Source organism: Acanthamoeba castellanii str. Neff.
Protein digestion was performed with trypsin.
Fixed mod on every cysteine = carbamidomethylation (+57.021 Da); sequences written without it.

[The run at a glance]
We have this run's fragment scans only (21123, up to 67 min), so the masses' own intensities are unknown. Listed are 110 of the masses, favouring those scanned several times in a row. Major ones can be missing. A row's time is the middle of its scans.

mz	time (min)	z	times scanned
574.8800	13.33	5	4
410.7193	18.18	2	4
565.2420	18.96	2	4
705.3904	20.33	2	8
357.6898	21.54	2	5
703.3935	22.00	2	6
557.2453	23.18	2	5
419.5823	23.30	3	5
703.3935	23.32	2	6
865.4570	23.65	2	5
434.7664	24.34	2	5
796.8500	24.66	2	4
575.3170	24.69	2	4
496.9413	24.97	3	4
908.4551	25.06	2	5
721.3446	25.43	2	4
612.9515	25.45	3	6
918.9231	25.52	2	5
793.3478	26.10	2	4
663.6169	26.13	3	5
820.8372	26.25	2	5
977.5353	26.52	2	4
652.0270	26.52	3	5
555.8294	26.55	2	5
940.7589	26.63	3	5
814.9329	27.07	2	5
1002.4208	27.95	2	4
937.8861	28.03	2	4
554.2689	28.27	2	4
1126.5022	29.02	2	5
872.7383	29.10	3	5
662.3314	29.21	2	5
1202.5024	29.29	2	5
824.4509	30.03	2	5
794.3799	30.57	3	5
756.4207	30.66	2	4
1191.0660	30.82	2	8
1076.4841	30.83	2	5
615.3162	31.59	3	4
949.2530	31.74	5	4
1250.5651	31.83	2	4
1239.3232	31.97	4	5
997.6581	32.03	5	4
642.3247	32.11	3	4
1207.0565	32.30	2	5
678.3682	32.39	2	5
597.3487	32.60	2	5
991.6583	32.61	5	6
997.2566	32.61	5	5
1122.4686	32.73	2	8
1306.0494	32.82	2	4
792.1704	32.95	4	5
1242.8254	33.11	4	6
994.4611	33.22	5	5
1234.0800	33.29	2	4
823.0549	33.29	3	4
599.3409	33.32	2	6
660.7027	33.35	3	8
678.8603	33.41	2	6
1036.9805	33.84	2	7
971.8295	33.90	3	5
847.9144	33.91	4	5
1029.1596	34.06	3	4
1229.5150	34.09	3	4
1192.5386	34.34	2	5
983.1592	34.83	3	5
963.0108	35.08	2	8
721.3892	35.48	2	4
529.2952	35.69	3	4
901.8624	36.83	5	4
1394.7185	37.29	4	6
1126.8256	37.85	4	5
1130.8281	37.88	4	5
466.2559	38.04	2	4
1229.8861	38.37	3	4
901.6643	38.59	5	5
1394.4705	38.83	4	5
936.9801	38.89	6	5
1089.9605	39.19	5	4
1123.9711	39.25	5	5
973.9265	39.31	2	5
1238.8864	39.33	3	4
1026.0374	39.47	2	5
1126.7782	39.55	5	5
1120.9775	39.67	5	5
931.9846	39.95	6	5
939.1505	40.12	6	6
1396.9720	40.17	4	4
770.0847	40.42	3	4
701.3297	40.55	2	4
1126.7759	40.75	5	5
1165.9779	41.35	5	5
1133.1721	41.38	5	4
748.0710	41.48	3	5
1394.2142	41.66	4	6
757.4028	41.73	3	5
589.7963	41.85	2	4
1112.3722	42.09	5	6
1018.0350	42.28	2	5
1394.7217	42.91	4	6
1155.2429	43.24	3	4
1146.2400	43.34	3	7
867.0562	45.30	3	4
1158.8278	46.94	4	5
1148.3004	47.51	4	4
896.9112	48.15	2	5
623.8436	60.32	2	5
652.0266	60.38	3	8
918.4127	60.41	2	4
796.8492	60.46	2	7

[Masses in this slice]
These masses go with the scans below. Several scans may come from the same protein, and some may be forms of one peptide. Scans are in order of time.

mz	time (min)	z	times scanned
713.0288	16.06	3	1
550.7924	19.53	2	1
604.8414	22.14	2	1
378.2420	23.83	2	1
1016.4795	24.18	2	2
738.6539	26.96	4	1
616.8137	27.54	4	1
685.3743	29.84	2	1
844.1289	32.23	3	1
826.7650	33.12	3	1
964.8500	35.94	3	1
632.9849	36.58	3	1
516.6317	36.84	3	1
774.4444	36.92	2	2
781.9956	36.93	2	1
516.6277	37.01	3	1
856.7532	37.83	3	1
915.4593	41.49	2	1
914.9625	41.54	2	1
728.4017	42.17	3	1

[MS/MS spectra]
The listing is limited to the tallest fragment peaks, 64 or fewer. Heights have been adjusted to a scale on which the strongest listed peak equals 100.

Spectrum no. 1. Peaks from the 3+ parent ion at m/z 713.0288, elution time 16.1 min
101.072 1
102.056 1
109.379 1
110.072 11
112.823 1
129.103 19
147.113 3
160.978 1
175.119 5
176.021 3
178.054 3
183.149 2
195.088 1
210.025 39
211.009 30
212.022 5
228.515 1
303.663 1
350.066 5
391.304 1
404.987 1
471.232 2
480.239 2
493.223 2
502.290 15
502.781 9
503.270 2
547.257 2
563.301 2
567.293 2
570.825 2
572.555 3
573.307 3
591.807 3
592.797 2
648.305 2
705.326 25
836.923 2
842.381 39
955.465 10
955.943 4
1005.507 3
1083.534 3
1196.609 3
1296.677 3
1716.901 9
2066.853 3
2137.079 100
Top hit: KVAQEQGVDVAAVHGTGSNNR - 0.90
Protein: Acetyltransferase component of pyruvate dehydrogenase complex (ACA1_142390, L8HCS5)
Peak labels: parent = 2137.079, y8 = 842.381, y7 = 705.326, Imm-H = 110.072, b9 = 955.465, y1 = 175.119, y12^2 = 591.807, y11 = 1083.534, b12 = 1196.609, b11^2 = 563.301, y6 = 648.305, y9^2 = 471.232, y5 = 547.257, Imm-Q = 101.072, Imm-E = 102.056

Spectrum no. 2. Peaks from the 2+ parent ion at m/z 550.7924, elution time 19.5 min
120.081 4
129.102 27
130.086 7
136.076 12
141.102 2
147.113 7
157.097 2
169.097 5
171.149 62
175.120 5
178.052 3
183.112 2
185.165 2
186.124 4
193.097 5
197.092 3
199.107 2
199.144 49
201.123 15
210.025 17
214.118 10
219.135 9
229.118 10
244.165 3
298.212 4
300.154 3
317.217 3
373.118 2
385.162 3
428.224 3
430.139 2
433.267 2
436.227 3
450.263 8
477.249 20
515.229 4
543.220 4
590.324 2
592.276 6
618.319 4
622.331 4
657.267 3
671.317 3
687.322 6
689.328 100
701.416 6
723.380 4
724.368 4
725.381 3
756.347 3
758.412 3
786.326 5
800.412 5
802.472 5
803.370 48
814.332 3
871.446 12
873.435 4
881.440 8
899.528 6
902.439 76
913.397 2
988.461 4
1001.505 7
Top hit: VVVNPDCGLK - 0.99
Protein: 5-methyltetrahydropteroyltriglutamate--homocysteine S-methyltransferase (R4L876)
Peak labels: y6 = 689.328, y8 = 902.439, a2 = 171.149, b2 = 199.144, y7 = 803.370, y1-H2O = 129.102, y4 = 477.249, internal VN = 214.118, y1 = 147.113, y9 = 1001.505, y1-NH3 = 130.086, y5 = 592.276, internal VN-CO = 186.124, internal PDCGL = 543.220, b3 = 298.212, y6-H2O = 671.317, y3 = 317.217, internal PDCG = 430.139, internal PDC = 373.118

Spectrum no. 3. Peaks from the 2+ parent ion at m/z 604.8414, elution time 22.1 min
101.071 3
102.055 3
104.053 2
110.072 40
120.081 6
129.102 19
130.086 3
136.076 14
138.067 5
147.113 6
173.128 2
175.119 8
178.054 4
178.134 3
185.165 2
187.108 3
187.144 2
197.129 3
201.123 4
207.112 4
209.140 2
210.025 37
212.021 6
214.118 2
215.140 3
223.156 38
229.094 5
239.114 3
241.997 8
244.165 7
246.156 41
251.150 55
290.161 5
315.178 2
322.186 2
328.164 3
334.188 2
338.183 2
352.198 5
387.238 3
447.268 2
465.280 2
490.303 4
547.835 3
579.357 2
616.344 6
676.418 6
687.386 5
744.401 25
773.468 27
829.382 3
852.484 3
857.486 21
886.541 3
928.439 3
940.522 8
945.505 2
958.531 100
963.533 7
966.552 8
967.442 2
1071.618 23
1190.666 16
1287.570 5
Top hit: HLTLGAGVVDAR - 0.99
Protein: 5-methyltetrahydropteroyltriglutamate--homocysteine S-methyltransferase (R4L876)
Peak labels: y10 = 958.531, b2 = 251.150, y2 = 246.156, Imm-H = 110.072, a2 = 223.156, y8 = 744.401, y11 = 1071.618, y9 = 857.486, y10-H2O = 940.522, y1 = 175.119, b10 = 963.533, y6 = 616.344, b3 = 352.198, y7 = 687.386, internal LT = 215.140, internal LT-H2O = 197.129, b4 = 465.280, b3-H2O = 334.188, b4-H2O = 447.268, internal LT-CO = 187.144
Likely co-fragmented peptide: NNVTGTGANVIPPPVVHK, 3+, precursor 605.33. Ions: y1 = 147.113, b2 = 229.094, b3 = 328.164, y6 = 676.418, y7 = 773.468, b9 = 829.382

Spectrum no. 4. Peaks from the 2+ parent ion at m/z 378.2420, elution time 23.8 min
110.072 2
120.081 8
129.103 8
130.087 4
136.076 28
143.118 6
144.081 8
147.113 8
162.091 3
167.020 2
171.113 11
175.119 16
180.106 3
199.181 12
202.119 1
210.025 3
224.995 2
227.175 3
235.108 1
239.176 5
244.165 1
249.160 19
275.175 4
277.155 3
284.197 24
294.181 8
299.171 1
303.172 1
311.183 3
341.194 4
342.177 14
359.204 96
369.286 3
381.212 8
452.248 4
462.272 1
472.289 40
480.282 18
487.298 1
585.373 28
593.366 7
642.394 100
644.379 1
Top hit: LGLIPSR - 0.99
Protein: 5-methyltetrahydropteroyltriglutamate--homocysteine S-methyltransferase (R4L876)
Peak labels: y6 = 642.394, y3 = 359.204, y4 = 472.289, y5 = 585.373, b3 = 284.197, y1 = 175.119, y3-NH3 = 342.177, internal LI-CO = 199.181, b2 = 171.113, a2 = 143.118, y3-H2O = 341.194, internal LI = 227.175

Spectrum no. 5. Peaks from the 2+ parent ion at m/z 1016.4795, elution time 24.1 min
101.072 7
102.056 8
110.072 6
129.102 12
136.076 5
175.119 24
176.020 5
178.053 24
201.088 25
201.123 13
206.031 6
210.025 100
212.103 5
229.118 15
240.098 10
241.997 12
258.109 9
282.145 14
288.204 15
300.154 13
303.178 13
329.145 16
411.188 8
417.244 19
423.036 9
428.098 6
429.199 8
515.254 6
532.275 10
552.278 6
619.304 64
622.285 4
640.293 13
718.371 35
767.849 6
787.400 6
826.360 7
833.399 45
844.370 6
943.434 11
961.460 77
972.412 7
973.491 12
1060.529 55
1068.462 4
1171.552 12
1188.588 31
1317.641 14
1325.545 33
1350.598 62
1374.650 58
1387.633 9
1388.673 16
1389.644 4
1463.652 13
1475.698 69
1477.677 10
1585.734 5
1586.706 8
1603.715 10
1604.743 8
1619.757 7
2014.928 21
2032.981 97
Top hit: EVAEQTGEQVQDVSDELR - 0.75
Peak labels: y8 = 961.460, y13 = 1475.698, y5 = 619.304, y12 = 1374.650, y9 = 1060.529, y7 = 833.399, y6 = 718.371, y10 = 1188.588, internal AE = 201.088, y1 = 175.119, y3 = 417.244, internal AEQ = 329.145, b2 = 229.118, y2 = 288.204, y11 = 1317.641, b3-H2O = 282.145, a2 = 201.123, b3 = 300.154, b6-H2O = 640.293, y10-NH3 = 1171.552, y4 = 532.275, internal EQ-H2O = 240.098, internal EQ = 258.109, b4-H2O = 411.188, a1 = 102.056, b4 = 429.199, b8-H2O = 826.360, Imm-Q = 101.072, b8 = 844.370, y14-H2O = 1585.734

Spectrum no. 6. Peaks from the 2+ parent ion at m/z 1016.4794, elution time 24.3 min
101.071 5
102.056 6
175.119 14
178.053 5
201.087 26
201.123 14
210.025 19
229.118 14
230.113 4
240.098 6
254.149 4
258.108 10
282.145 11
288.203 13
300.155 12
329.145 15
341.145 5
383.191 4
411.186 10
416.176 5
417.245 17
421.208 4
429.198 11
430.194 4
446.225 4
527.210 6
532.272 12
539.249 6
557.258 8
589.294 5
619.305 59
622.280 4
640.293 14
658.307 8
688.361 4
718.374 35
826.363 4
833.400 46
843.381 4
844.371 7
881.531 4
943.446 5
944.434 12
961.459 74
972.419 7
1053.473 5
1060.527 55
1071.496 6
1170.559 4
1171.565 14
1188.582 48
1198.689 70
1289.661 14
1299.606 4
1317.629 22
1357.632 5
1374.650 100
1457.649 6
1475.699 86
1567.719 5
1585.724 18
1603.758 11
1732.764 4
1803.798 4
Top hit: EVAEQTGEQVQDVSDELR - 0.75
Peak labels: y12 = 1374.650, y13 = 1475.699, y8 = 961.459, y5 = 619.305, y9 = 1060.527, y10 = 1188.582, y7 = 833.400, y6 = 718.374, internal AE = 201.087, y11 = 1317.629, y3 = 417.245, internal AEQ = 329.145, b2 = 229.118, y1 = 175.119, y10-NH3 = 1171.565, b6-H2O = 640.293, a2 = 201.123, y2 = 288.203, y4 = 532.272, b3 = 300.155, y8-NH3 = 944.434, b4 = 429.198, b3-H2O = 282.145, y14 = 1603.758, internal EQ = 258.108, b4-H2O = 411.186, b5 = 557.258, b6 = 658.307, b8 = 844.371, b9 = 972.419, a1 = 102.056, b10 = 1071.496, internal EQ-H2O = 240.098, b5-H2O = 539.249, y12-NH3 = 1357.632, y8-H2O = 943.446, Imm-Q = 101.071, internal EQTG = 416.176, internal AEQT = 430.194, y11-H2O = 1299.606, internal QT = 230.113, b8-H2O = 826.363

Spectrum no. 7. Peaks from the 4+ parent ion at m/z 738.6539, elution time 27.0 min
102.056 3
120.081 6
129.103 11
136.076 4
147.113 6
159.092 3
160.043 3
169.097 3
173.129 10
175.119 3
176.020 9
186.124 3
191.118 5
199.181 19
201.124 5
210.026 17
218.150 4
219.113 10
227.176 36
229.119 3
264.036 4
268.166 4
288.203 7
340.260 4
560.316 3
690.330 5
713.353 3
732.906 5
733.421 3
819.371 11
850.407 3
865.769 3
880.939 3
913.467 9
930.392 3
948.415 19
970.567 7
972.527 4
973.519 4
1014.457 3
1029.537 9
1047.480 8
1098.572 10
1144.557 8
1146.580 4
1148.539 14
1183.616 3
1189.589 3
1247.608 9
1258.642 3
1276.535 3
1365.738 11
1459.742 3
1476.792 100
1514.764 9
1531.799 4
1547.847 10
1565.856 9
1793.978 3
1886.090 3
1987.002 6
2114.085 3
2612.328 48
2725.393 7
Top hit: ILIPEGSKDVTVGKPAVVTVEEEEDVAK - 0.90
Protein: Acetyltransferase component of pyruvate dehydrogenase complex (ACA1_142390, L8HCS5)
Peak labels: y25 = 2612.328, b2 = 227.176, a2 = 199.181, y8 = 948.415, y10 = 1148.539, y1-H2O = 129.103, y7 = 819.371, y14 = 1514.764, y11 = 1247.608, y9 = 1047.480, y26 = 2725.393, y1 = 147.113, y2-NH3 = 201.124, y6 = 690.330, y2 = 218.150, b3 = 340.260, internal PAV = 268.166, Imm-E = 102.056, y20 = 2114.085

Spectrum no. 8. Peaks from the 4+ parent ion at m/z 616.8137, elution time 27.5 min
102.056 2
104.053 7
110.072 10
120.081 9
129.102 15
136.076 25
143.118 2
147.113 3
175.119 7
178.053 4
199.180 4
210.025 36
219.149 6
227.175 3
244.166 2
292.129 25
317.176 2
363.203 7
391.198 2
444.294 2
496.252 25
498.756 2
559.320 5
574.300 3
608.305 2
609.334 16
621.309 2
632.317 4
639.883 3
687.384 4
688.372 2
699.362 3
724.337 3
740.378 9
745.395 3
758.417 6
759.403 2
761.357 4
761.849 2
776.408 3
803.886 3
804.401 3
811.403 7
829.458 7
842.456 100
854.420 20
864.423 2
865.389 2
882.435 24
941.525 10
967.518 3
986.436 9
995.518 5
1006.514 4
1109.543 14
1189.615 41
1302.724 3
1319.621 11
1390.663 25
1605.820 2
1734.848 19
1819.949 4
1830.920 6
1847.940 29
Top hit: none found
Some peaks fit a peptide that may have been co-isolated: VKADRDESSPYAAMLAAQDVAVR, 4+, precursor 616.56. Ions: y1 = 175.119, y4 = 444.294, y5 = 559.320, y7 = 758.417, y8 = 829.458, b12 = 1319.621, b13 = 1390.663

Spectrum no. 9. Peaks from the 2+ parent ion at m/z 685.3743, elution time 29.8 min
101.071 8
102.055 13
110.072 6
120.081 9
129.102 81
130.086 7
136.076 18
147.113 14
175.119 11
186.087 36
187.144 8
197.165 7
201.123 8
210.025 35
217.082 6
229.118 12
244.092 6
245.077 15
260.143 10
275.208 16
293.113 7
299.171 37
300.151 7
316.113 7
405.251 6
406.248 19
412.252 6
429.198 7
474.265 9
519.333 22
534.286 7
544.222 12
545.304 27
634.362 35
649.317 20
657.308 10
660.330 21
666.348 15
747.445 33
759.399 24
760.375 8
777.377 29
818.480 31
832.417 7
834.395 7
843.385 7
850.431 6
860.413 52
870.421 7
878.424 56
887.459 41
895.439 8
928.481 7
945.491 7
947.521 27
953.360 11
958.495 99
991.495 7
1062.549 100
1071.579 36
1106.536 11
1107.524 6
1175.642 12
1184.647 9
Top hit: ANLLAQVDAGIER - 0.99
Protein: 5-methyltetrahydropteroyltriglutamate--homocysteine S-methyltransferase (R4L876)
Peak labels: y9 = 958.495, y8 = 887.459, b3 = 299.171, y10 = 1071.579, b2 = 186.087, y5 = 545.304, y7 = 759.399, y6 = 660.330, Imm-E = 102.055, y1 = 175.119, y4 = 474.265, Imm-Q = 101.071, internal DAG = 244.092, b4 = 412.252

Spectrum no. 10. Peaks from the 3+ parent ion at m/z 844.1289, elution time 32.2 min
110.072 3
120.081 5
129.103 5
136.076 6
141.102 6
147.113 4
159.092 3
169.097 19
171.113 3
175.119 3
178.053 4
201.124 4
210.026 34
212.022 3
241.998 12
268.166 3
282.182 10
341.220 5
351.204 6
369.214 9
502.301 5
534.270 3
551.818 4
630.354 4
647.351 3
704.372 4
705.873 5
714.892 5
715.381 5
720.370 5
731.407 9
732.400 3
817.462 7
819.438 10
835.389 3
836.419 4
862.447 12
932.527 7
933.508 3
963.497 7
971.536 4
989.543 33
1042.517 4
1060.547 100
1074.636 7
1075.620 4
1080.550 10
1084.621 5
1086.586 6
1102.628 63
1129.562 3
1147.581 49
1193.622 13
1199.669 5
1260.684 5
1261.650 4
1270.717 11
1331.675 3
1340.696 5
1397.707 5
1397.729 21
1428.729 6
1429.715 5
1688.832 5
Top hit: ATLPAHEVLGLPALSPTMTQGNLAK - 0.99
Protein: Acetyltransferase component of pyruvate dehydrogenase complex (ACA1_142390, L8HCS5)
Peak labels: y10 = 1060.547, b11 = 1102.628, y11 = 1147.581, b10 = 989.543, internal PA = 169.097, y8 = 862.447, b13 = 1270.717, internal LPA = 282.182, b8 = 819.438, internal PALS = 369.214, y7 = 731.407, y9 = 963.497, b9 = 932.527, a11 = 1074.636, internal PA-CO = 141.102, y5 = 502.301, b7 = 720.370, y14-H2O^2 = 705.873, y1-H2O = 129.103, b11-H2O = 1084.621, y2-NH3 = 201.124, y6 = 630.354, y1 = 147.113, b11^2 = 551.818, b10-H2O = 971.536, y11-H2O = 1129.562, internal PAHEV = 534.270, Imm-H = 110.072, b3-H2O = 268.166, internal PAHEVL = 647.351, internal LG = 171.113

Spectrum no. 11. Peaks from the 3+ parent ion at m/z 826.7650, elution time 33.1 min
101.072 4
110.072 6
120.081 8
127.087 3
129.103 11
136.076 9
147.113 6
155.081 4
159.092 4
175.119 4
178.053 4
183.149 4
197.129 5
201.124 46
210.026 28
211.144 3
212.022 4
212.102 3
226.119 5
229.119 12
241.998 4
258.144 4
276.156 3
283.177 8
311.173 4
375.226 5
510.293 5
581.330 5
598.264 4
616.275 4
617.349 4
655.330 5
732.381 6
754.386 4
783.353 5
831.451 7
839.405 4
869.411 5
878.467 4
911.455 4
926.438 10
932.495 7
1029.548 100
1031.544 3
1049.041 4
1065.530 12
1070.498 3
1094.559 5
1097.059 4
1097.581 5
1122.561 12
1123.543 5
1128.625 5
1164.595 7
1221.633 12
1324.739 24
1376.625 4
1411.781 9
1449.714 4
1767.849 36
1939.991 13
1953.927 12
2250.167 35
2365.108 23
Top hit: DIGPGVYDIHSPVVPTVDEIVEK - 0.99
Protein: 5-methyltetrahydropteroyltriglutamate--homocysteine S-methyltransferase (R4L876)
Peak labels: y9 = 1029.548, a2 = 201.124, y21 = 2250.167, y12 = 1324.739, y17 = 1939.991, b2 = 229.119, y1-H2O = 129.103, Imm-Y = 136.076, y13 = 1411.781, y7 = 831.451, y8 = 932.495, y1 = 147.113, y6 = 732.381, Imm-H = 110.072, internal PV = 197.129, internal PTVDEI = 655.330, y3 = 375.226, y10 = 1128.625, internal GPGV = 311.173, internal GP = 155.081, y5 = 617.349, a3 = 258.144, b14 = 1449.714, y20^2 = 1097.059, y2 = 276.156, internal GP-CO = 127.087, internal GPG = 212.102

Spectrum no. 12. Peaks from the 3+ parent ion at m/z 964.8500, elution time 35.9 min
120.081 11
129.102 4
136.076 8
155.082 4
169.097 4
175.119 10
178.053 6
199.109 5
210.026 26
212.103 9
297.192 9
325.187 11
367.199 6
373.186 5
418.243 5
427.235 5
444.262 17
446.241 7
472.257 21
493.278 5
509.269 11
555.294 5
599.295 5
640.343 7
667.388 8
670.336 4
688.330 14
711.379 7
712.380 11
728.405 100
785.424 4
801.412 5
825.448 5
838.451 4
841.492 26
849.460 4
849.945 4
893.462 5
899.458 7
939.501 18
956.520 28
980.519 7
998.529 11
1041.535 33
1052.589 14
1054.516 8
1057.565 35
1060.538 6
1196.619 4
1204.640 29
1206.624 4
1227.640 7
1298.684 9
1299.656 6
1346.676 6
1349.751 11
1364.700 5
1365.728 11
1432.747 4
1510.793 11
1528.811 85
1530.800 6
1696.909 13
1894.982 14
Top hit: GPAFVPAATSVPTPAPGGLFTDIPNTQIR - 0.99
Protein: Acetyltransferase component of pyruvate dehydrogenase complex (ACA1_142390, L8HCS5)
Peak labels: y6 = 728.405, y14 = 1528.811, y9 = 1057.565, y10 = 1204.640, y8 = 956.520, y7 = 841.492, b5 = 472.257, y8-NH3 = 939.501, a5 = 444.262, y18 = 1894.982, y16 = 1696.909, y14-H2O = 1510.793, internal IPN = 325.187, Imm-F = 120.081, b11 = 998.529, y1 = 175.119, internal PN = 212.103, b7 = 640.343, b11-H2O = 980.519, b8 = 711.379, b10 = 899.458, internal PTPA = 367.199, b15 = 1364.700, internal PAPGGL = 493.278, b4 = 373.186, internal PT = 199.109, internal PA = 169.097, b2 = 155.082, b13 = 1196.619

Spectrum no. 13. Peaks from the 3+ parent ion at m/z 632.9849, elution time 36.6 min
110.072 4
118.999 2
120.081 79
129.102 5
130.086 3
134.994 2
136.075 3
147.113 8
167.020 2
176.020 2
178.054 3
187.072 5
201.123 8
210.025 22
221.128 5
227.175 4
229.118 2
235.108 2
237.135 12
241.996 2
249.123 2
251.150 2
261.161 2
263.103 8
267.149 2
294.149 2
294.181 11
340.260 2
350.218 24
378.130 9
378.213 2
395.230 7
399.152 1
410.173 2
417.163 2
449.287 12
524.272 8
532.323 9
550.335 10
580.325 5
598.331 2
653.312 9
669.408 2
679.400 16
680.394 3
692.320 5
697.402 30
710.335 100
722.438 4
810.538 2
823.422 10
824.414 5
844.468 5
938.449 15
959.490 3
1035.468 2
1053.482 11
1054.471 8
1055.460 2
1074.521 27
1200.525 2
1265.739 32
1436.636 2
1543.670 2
Top hit: VHLVTFFDDLGEETFK - 0.99
Protein: 5-methyltetrahydropteroyltriglutamate--homocysteine S-methyltransferase (R4L876)
Peak labels: y6 = 710.335, Imm-F = 120.081, b6 = 697.402, b9 = 1074.521, b3 = 350.218, b6-H2O = 679.400, y8 = 938.449, b4 = 449.287, b2 = 237.135, y9 = 1053.482, y2 = 294.181, y7 = 823.422, b5 = 550.335, internal FDD = 378.130, y5 = 653.312, b5-H2O = 532.323, y4 = 524.272, y1 = 147.113, internal FD = 263.103, internal VT = 201.123, y3 = 395.230, y1-H2O = 129.102, y6-H2O = 692.320, b7 = 844.468, internal GE = 187.072, internal TF-CO = 221.128, Imm-H = 110.072, b8 = 959.490, y1-NH3 = 130.086, y9-H2O = 1035.468, internal TF = 249.123, internal FD-CO = 235.108, internal GEET = 417.163, y10 = 1200.525, internal FFD = 410.173, internal HL = 251.150, a6 = 669.408, internal DL = 229.118

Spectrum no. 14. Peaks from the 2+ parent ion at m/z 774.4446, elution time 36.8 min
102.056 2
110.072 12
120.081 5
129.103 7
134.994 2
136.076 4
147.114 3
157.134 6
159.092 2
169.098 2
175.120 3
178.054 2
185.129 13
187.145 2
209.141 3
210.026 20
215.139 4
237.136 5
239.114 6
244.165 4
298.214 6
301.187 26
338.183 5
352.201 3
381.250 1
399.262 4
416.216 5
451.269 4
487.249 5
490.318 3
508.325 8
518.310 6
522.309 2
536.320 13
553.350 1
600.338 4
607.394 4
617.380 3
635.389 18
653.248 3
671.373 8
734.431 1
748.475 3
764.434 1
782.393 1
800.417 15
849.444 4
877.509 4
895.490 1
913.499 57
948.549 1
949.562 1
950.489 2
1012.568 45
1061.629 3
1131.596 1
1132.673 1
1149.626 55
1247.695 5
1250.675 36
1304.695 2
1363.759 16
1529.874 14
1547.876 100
Top hit: ALLTHVLEALADGPK - 0.99
Protein: 5-methyltetrahydropteroyltriglutamate--homocysteine S-methyltransferase (R4L876)
Peak labels: parent = 1547.876, y9 = 913.499, y11 = 1149.626, y10 = 1012.568, y12 = 1250.675, y3 = 301.187, b6 = 635.389, y13 = 1363.759, y8 = 800.417, b5 = 536.320, b2 = 185.129, Imm-H = 110.072, y7 = 671.373, a5 = 508.325, y1-H2O = 129.103, internal TH = 239.114, a2 = 157.134, b5-H2O = 518.310, b3 = 298.214, y4 = 416.216, b12 = 1247.695, internal HV = 237.136, internal THV = 338.183, y5 = 487.249, a6 = 607.394, b8 = 877.509, internal LT = 215.139, internal LTHV = 451.269, b4 = 399.262, y2 = 244.165, y6 = 600.338, b7 = 748.475, b10 = 1061.629, b6-H2O = 617.380, internal HV-CO = 209.141, internal LTH = 352.201, y1 = 147.114, internal LT-CO = 187.145, b10-H2O^2 = 522.309, Imm-E = 102.056, b13 = 1304.695, b9 = 948.549, y11-H2O = 1131.596, y8-H2O = 782.393, b11 = 1132.673, y9-H2O = 895.490, b4-H2O = 381.250

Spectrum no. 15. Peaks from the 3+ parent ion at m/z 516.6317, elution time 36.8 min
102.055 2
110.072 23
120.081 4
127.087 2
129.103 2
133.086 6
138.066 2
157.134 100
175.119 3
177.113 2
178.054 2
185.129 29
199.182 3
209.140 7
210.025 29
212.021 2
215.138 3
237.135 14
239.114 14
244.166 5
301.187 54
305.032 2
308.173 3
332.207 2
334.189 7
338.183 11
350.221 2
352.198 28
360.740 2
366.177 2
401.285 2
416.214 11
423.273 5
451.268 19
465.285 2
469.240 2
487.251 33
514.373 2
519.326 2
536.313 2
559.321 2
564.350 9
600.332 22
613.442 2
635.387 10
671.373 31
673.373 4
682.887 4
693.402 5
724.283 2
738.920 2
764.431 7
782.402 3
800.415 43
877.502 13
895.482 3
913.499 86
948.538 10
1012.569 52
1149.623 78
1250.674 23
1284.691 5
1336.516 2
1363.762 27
The same neutral mass as scan 14, in a different charge state and at about the same time. Recurring here: scan 14's y6, y7, y8, y9, y10, y11, y12 and y13.
Top hit: ALLTHVLEALADGPK - 0.99
Protein: 5-methyltetrahydropteroyltriglutamate--homocysteine S-methyltransferase (R4L876)
Peak labels: a2 = 157.134, y9 = 913.499, y11 = 1149.623, y3 = 301.187, y10 = 1012.569, y8 = 800.415, y5 = 487.251, y7 = 671.373, b2 = 185.129, internal LTH = 352.198, y13 = 1363.762, y12 = 1250.674, Imm-H = 110.072, y6 = 600.332, internal LTHV = 451.268, internal HV = 237.135, internal TH = 239.114, internal THV = 338.183, y4 = 416.214, b6 = 635.387, internal HV-CO = 209.140, internal LTH-H2O = 334.189, y2 = 244.166, y13-H2O^2 = 673.373, y9-H2O = 895.482, y8-H2O = 782.402, internal LT = 215.138, y1-H2O = 129.103, y14^2 = 738.920, y5-H2O = 469.240, Imm-E = 102.055, internal LLTH = 465.285, internal HVL = 350.221

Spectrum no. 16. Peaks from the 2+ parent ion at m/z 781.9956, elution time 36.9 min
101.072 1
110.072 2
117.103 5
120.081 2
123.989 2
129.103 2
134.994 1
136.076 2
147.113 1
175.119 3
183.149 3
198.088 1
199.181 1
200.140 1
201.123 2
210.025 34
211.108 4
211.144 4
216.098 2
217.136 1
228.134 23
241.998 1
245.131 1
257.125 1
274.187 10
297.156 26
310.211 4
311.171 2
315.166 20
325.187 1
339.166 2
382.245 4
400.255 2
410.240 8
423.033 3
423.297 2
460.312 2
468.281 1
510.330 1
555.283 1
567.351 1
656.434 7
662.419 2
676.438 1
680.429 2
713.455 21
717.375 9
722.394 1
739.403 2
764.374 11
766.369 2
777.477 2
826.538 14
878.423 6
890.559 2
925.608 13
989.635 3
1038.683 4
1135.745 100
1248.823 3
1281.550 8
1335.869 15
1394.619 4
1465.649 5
Top hit: VQSLPIVLGPVTLVK - 0.99
Protein: 5-methyltetrahydropteroyltriglutamate--homocysteine S-methyltransferase (R4L876)
Peak labels: y11 = 1135.745, b3-H2O = 297.156, b2 = 228.134, y7 = 713.455, b3 = 315.166, y13 = 1335.869, y8 = 826.538, y9 = 925.608, b4-H2O = 410.240, y6 = 656.434, internal LP = 211.144, b2-NH3 = 211.108, y10 = 1038.683, internal PIV = 310.211, internal LP-CO = 183.149, y12 = 1248.823, y1-H2O = 129.103, y4 = 460.312, internal LPIV = 423.297, internal QS = 216.098, internal SL = 201.123, Imm-Q = 101.072, a2 = 200.140, internal QS-H2O = 198.088, internal PVTLV = 510.330, y1 = 147.113

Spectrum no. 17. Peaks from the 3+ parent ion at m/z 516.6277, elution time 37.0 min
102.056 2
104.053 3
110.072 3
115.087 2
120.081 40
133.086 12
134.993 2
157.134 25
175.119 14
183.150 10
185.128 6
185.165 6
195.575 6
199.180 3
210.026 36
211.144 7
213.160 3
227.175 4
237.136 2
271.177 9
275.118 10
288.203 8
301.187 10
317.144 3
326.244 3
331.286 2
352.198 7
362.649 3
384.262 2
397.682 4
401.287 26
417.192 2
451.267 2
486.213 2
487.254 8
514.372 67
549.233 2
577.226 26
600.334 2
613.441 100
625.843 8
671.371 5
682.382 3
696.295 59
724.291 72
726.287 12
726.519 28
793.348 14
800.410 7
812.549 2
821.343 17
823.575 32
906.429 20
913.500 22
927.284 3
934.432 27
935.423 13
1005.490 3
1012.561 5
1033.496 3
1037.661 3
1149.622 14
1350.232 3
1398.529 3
The same precursor as scan 15 and at about the same time. Recurring here: scan 15's y3, y5, y6, y7, y8, y9, y10 and y11.
Top hit: ALLTHVLEALADGPK - 0.90
Protein: 5-methyltetrahydropteroyltriglutamate--homocysteine S-methyltransferase (R4L876)
Peak labels: a2 = 157.134, y9 = 913.500, y11 = 1149.622, y3 = 301.187, y5 = 487.254, y12^2 = 625.843, y8 = 800.410, b2 = 185.128, y7 = 671.371, y10 = 1012.561, y13^2 = 682.382, Imm-H = 110.072, y6 = 600.334, Imm-E = 102.056
Likely co-fragmented peptide: MRECFPLVILLR, 3+, precursor 516.29. Ions: y1 = 175.119, y2 = 288.203, y3 = 401.287, b3 = 417.192, y4 = 514.372, b4 = 577.226, y5 = 613.441, b5 = 724.291, y6 = 726.519, b6 = 821.343, y7 = 823.575, b7 = 934.432, b8 = 1033.496

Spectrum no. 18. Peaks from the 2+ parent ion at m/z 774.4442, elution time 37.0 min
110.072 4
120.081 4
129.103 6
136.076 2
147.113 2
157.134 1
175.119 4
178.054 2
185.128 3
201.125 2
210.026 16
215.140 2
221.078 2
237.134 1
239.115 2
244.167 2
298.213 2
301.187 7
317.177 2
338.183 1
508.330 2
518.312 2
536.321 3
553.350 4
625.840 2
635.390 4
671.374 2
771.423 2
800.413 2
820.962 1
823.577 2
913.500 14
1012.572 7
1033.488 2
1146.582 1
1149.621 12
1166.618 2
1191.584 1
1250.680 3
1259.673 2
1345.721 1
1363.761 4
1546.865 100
The same neutral mass as scan 15, at another charge and at about the same time. The peaks in common include scan 15's y3, y7, y8, y9, y10, y11, y12 and y13.
Top hit: ALLTHVLEALADGPK - 0.99
Protein: 5-methyltetrahydropteroyltriglutamate--homocysteine S-methyltransferase (R4L876)
Peak labels: y9 = 913.500, y11 = 1149.621, y10 = 1012.572, y3 = 301.187, y1-H2O = 129.103, b6 = 635.390, Imm-H = 110.072, y13 = 1363.761, b2 = 185.128, b5 = 536.321, y12 = 1250.680, y7 = 671.374, y8 = 800.413, y12^2 = 625.840, b5-H2O = 518.312, y1 = 147.113, y2 = 244.167, b3 = 298.213, internal THV = 338.183, a2 = 157.134

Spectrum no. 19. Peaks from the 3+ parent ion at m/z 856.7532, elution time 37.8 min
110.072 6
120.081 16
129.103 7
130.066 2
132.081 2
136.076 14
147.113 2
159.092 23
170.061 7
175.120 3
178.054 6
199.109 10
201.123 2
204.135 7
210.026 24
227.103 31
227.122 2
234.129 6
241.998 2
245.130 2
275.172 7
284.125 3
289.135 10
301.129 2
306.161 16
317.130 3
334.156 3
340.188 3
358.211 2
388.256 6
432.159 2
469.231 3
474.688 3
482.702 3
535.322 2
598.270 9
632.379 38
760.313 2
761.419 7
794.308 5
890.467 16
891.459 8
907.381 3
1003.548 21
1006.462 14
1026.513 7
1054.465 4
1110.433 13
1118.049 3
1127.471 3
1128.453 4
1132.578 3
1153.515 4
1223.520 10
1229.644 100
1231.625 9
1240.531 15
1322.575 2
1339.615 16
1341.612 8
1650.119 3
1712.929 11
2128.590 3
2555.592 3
Top hit: WFDTNYHYLVPEIEEPFLAGK - 0.99
Protein: 5-methyltetrahydropteroyltriglutamate--homocysteine S-methyltransferase (R4L876)
Peak labels: y11 = 1229.644, y6 = 632.379, internal PE = 227.103, Imm-W = 159.092, y9 = 1003.548, y8 = 890.467, b10 = 1339.615, Imm-F = 120.081, a2 = 306.161, b9 = 1240.531, Imm-Y = 136.076, b8-NH3 = 1110.433, internal PE-CO = 199.109, b9-NH3 = 1223.520, internal PEIEE = 598.270, y7 = 761.419, y3 = 275.172, y2 = 204.135, y1-H2O = 129.103, Imm-H = 110.072, y4 = 388.256, internal PEI = 340.188, y10 = 1132.578, internal PEIE = 469.231, b8 = 1127.471, b7^2 = 482.702, b2 = 334.156, y19^2 = 1118.049, y1 = 147.113, internal YH = 301.129, b10-NH3 = 1322.575, internal PF = 245.130, y5 = 535.322, internal PFL = 358.211

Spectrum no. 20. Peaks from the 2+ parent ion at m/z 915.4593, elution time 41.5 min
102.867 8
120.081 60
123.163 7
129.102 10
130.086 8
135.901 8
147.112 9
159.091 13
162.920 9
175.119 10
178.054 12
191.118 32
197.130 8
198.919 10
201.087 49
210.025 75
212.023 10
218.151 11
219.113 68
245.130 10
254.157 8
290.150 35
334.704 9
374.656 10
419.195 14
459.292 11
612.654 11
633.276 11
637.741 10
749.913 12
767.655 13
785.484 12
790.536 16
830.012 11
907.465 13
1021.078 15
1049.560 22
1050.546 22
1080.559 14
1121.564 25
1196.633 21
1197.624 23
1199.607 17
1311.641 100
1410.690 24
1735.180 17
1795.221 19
Top hit: FAAEVDFSDFLQQIAK selected as M+1 - 0.99
Protein: 5-methyltetrahydropteroyltriglutamate--homocysteine S-methyltransferase (R4L876)
Peak labels: y11 = 1311.641, b2 = 219.113, Imm-F = 120.081, internal AE = 201.087, b3 = 290.150, a2 = 191.118, y9 = 1049.560, y10 = 1196.633, b4 = 419.195, y2 = 218.151, y4 = 459.292, y1-H2O = 129.102, y1 = 147.112, y1-NH3 = 130.086

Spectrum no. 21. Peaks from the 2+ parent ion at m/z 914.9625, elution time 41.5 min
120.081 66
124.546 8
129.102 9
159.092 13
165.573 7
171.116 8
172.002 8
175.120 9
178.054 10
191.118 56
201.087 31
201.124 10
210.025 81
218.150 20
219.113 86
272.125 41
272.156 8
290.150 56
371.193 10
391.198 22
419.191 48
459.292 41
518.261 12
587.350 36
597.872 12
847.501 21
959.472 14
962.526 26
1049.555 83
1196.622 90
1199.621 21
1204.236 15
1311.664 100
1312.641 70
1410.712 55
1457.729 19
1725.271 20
Top hit: FAAEVDFSDFLQQIAK - 0.99
Protein: 5-methyltetrahydropteroyltriglutamate--homocysteine S-methyltransferase (R4L876)
Peak labels: y11 = 1311.664, y10 = 1196.622, b2 = 219.113, y9 = 1049.555, Imm-F = 120.081, b3 = 290.150, a2 = 191.118, y12 = 1410.712, b4 = 419.191, y4 = 459.292, internal AAE = 272.125, y5 = 587.350, internal AE = 201.087, y8 = 962.526, a4 = 391.198, y7 = 847.501, y2 = 218.150, b5 = 518.261, y2-NH3 = 201.124, internal AAEV = 371.193, y1-H2O = 129.102

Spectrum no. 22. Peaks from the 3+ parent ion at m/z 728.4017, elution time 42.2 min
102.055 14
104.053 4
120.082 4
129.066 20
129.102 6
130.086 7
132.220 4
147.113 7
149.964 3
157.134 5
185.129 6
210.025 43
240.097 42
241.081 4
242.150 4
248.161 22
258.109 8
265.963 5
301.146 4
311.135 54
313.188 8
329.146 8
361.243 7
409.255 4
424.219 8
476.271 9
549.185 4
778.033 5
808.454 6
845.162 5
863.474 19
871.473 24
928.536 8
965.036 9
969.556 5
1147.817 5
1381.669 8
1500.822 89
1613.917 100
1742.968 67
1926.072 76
Top hit: EQALQIALVLRDEIDDLTK - 0.99
Protein: 5-methyltetrahydropteroyltriglutamate--homocysteine S-methyltransferase (R4L876)
Peak labels: y14 = 1613.917, y13 = 1500.822, y17 = 1926.072, b3-H2O = 311.135, b2-H2O = 240.097, y2 = 248.161, a1 = 102.055, y4 = 476.271, b2 = 258.109, b4-H2O = 424.219, internal QAL = 313.188, b3 = 329.146, y1 = 147.113, y1-NH3 = 130.086, y3 = 361.243, y1-H2O = 129.102, internal AL = 185.129, internal AL-CO = 157.134, b2-NH3 = 241.081, internal LQ = 242.150, a3 = 301.146

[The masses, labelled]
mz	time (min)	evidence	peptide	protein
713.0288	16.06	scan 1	KVAQEQGVDVAAVHGTGSNNR	Acetyltransferase component of pyruvate dehydrogenase complex (L8HCS5)
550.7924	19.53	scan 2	VVVNPDCGLK	5-methyltetrahydropteroyltriglutamate--homocysteine S-methyltransferase (R4L876)
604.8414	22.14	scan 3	HLTLGAGVVDAR	5-methyltetrahydropteroyltriglutamate--homocysteine S-methyltransferase (R4L876)
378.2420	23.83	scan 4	LGLIPSR	5-methyltetrahydropteroyltriglutamate--homocysteine S-methyltransferase (R4L876)
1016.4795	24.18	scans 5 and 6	EVAEQTGEQVQDVSDELR (uncertain)	-
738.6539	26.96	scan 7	ILIPEGSKDVTVGKPAVVTVEEEEDVAK	Acetyltransferase component of pyruvate dehydrogenase complex (L8HCS5)
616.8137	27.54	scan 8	no label	-
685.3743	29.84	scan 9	ANLLAQVDAGIER	5-methyltetrahydropteroyltriglutamate--homocysteine S-methyltransferase (R4L876)
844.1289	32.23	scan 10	ATLPAHEVLGLPALSPTMTQGNLAK	Acetyltransferase component of pyruvate dehydrogenase complex (L8HCS5)
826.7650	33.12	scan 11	DIGPGVYDIHSPVVPTVDEIVEK	5-methyltetrahydropteroyltriglutamate--homocysteine S-methyltransferase (R4L876)
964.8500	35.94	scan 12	GPAFVPAATSVPTPAPGGLFTDIPNTQIR	Acetyltransferase component of pyruvate dehydrogenase complex (L8HCS5)
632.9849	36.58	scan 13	VHLVTFFDDLGEETFK	5-methyltetrahydropteroyltriglutamate--homocysteine S-methyltransferase (R4L876)
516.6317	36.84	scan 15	ALLTHVLEALADGPK	5-methyltetrahydropteroyltriglutamate--homocysteine S-methyltransferase (R4L876)
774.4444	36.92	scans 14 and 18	ALLTHVLEALADGPK	5-methyltetrahydropteroyltriglutamate--homocysteine S-methyltransferase (R4L876)
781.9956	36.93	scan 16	VQSLPIVLGPVTLVK	5-methyltetrahydropteroyltriglutamate--homocysteine S-methyltransferase (R4L876)
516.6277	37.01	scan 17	ALLTHVLEALADGPK	5-methyltetrahydropteroyltriglutamate--homocysteine S-methyltransferase (R4L876)
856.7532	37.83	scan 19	WFDTNYHYLVPEIEEPFLAGK	5-methyltetrahydropteroyltriglutamate--homocysteine S-methyltransferase (R4L876)
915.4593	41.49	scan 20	FAAEVDFSDFLQQIAK selected as M+1	5-methyltetrahydropteroyltriglutamate--homocysteine S-methyltransferase (R4L876)
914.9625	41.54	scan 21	FAAEVDFSDFLQQIAK	5-methyltetrahydropteroyltriglutamate--homocysteine S-methyltransferase (R4L876)
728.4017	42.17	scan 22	EQALQIALVLRDEIDDLTK	5-methyltetrahydropteroyltriglutamate--homocysteine S-methyltransferase (R4L876)

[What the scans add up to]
- Scans 1, 7, 10 and 12: 4 peptides of Acetyltransferase component of pyruvate dehydrogenase complex (ACA1_142390, L8HCS5). These scans cover residues 70-94, 132-159, 225-245 and 258-286 of its 503 residues.
- Scans 2, 3, 4, 9, 11, 13, 14, 15, 16, 17, 18, 19, 20, 21 and 22: 11 peptides of 5-methyltetrahydropteroyltriglutamate--homocysteine S-methyltransferase (R4L876). These scans cover residues 54-66, 85-91, 121-157, 171-185, 250-280, 313-324, 607-625, 720-742 and 755-764 of its 820 residues.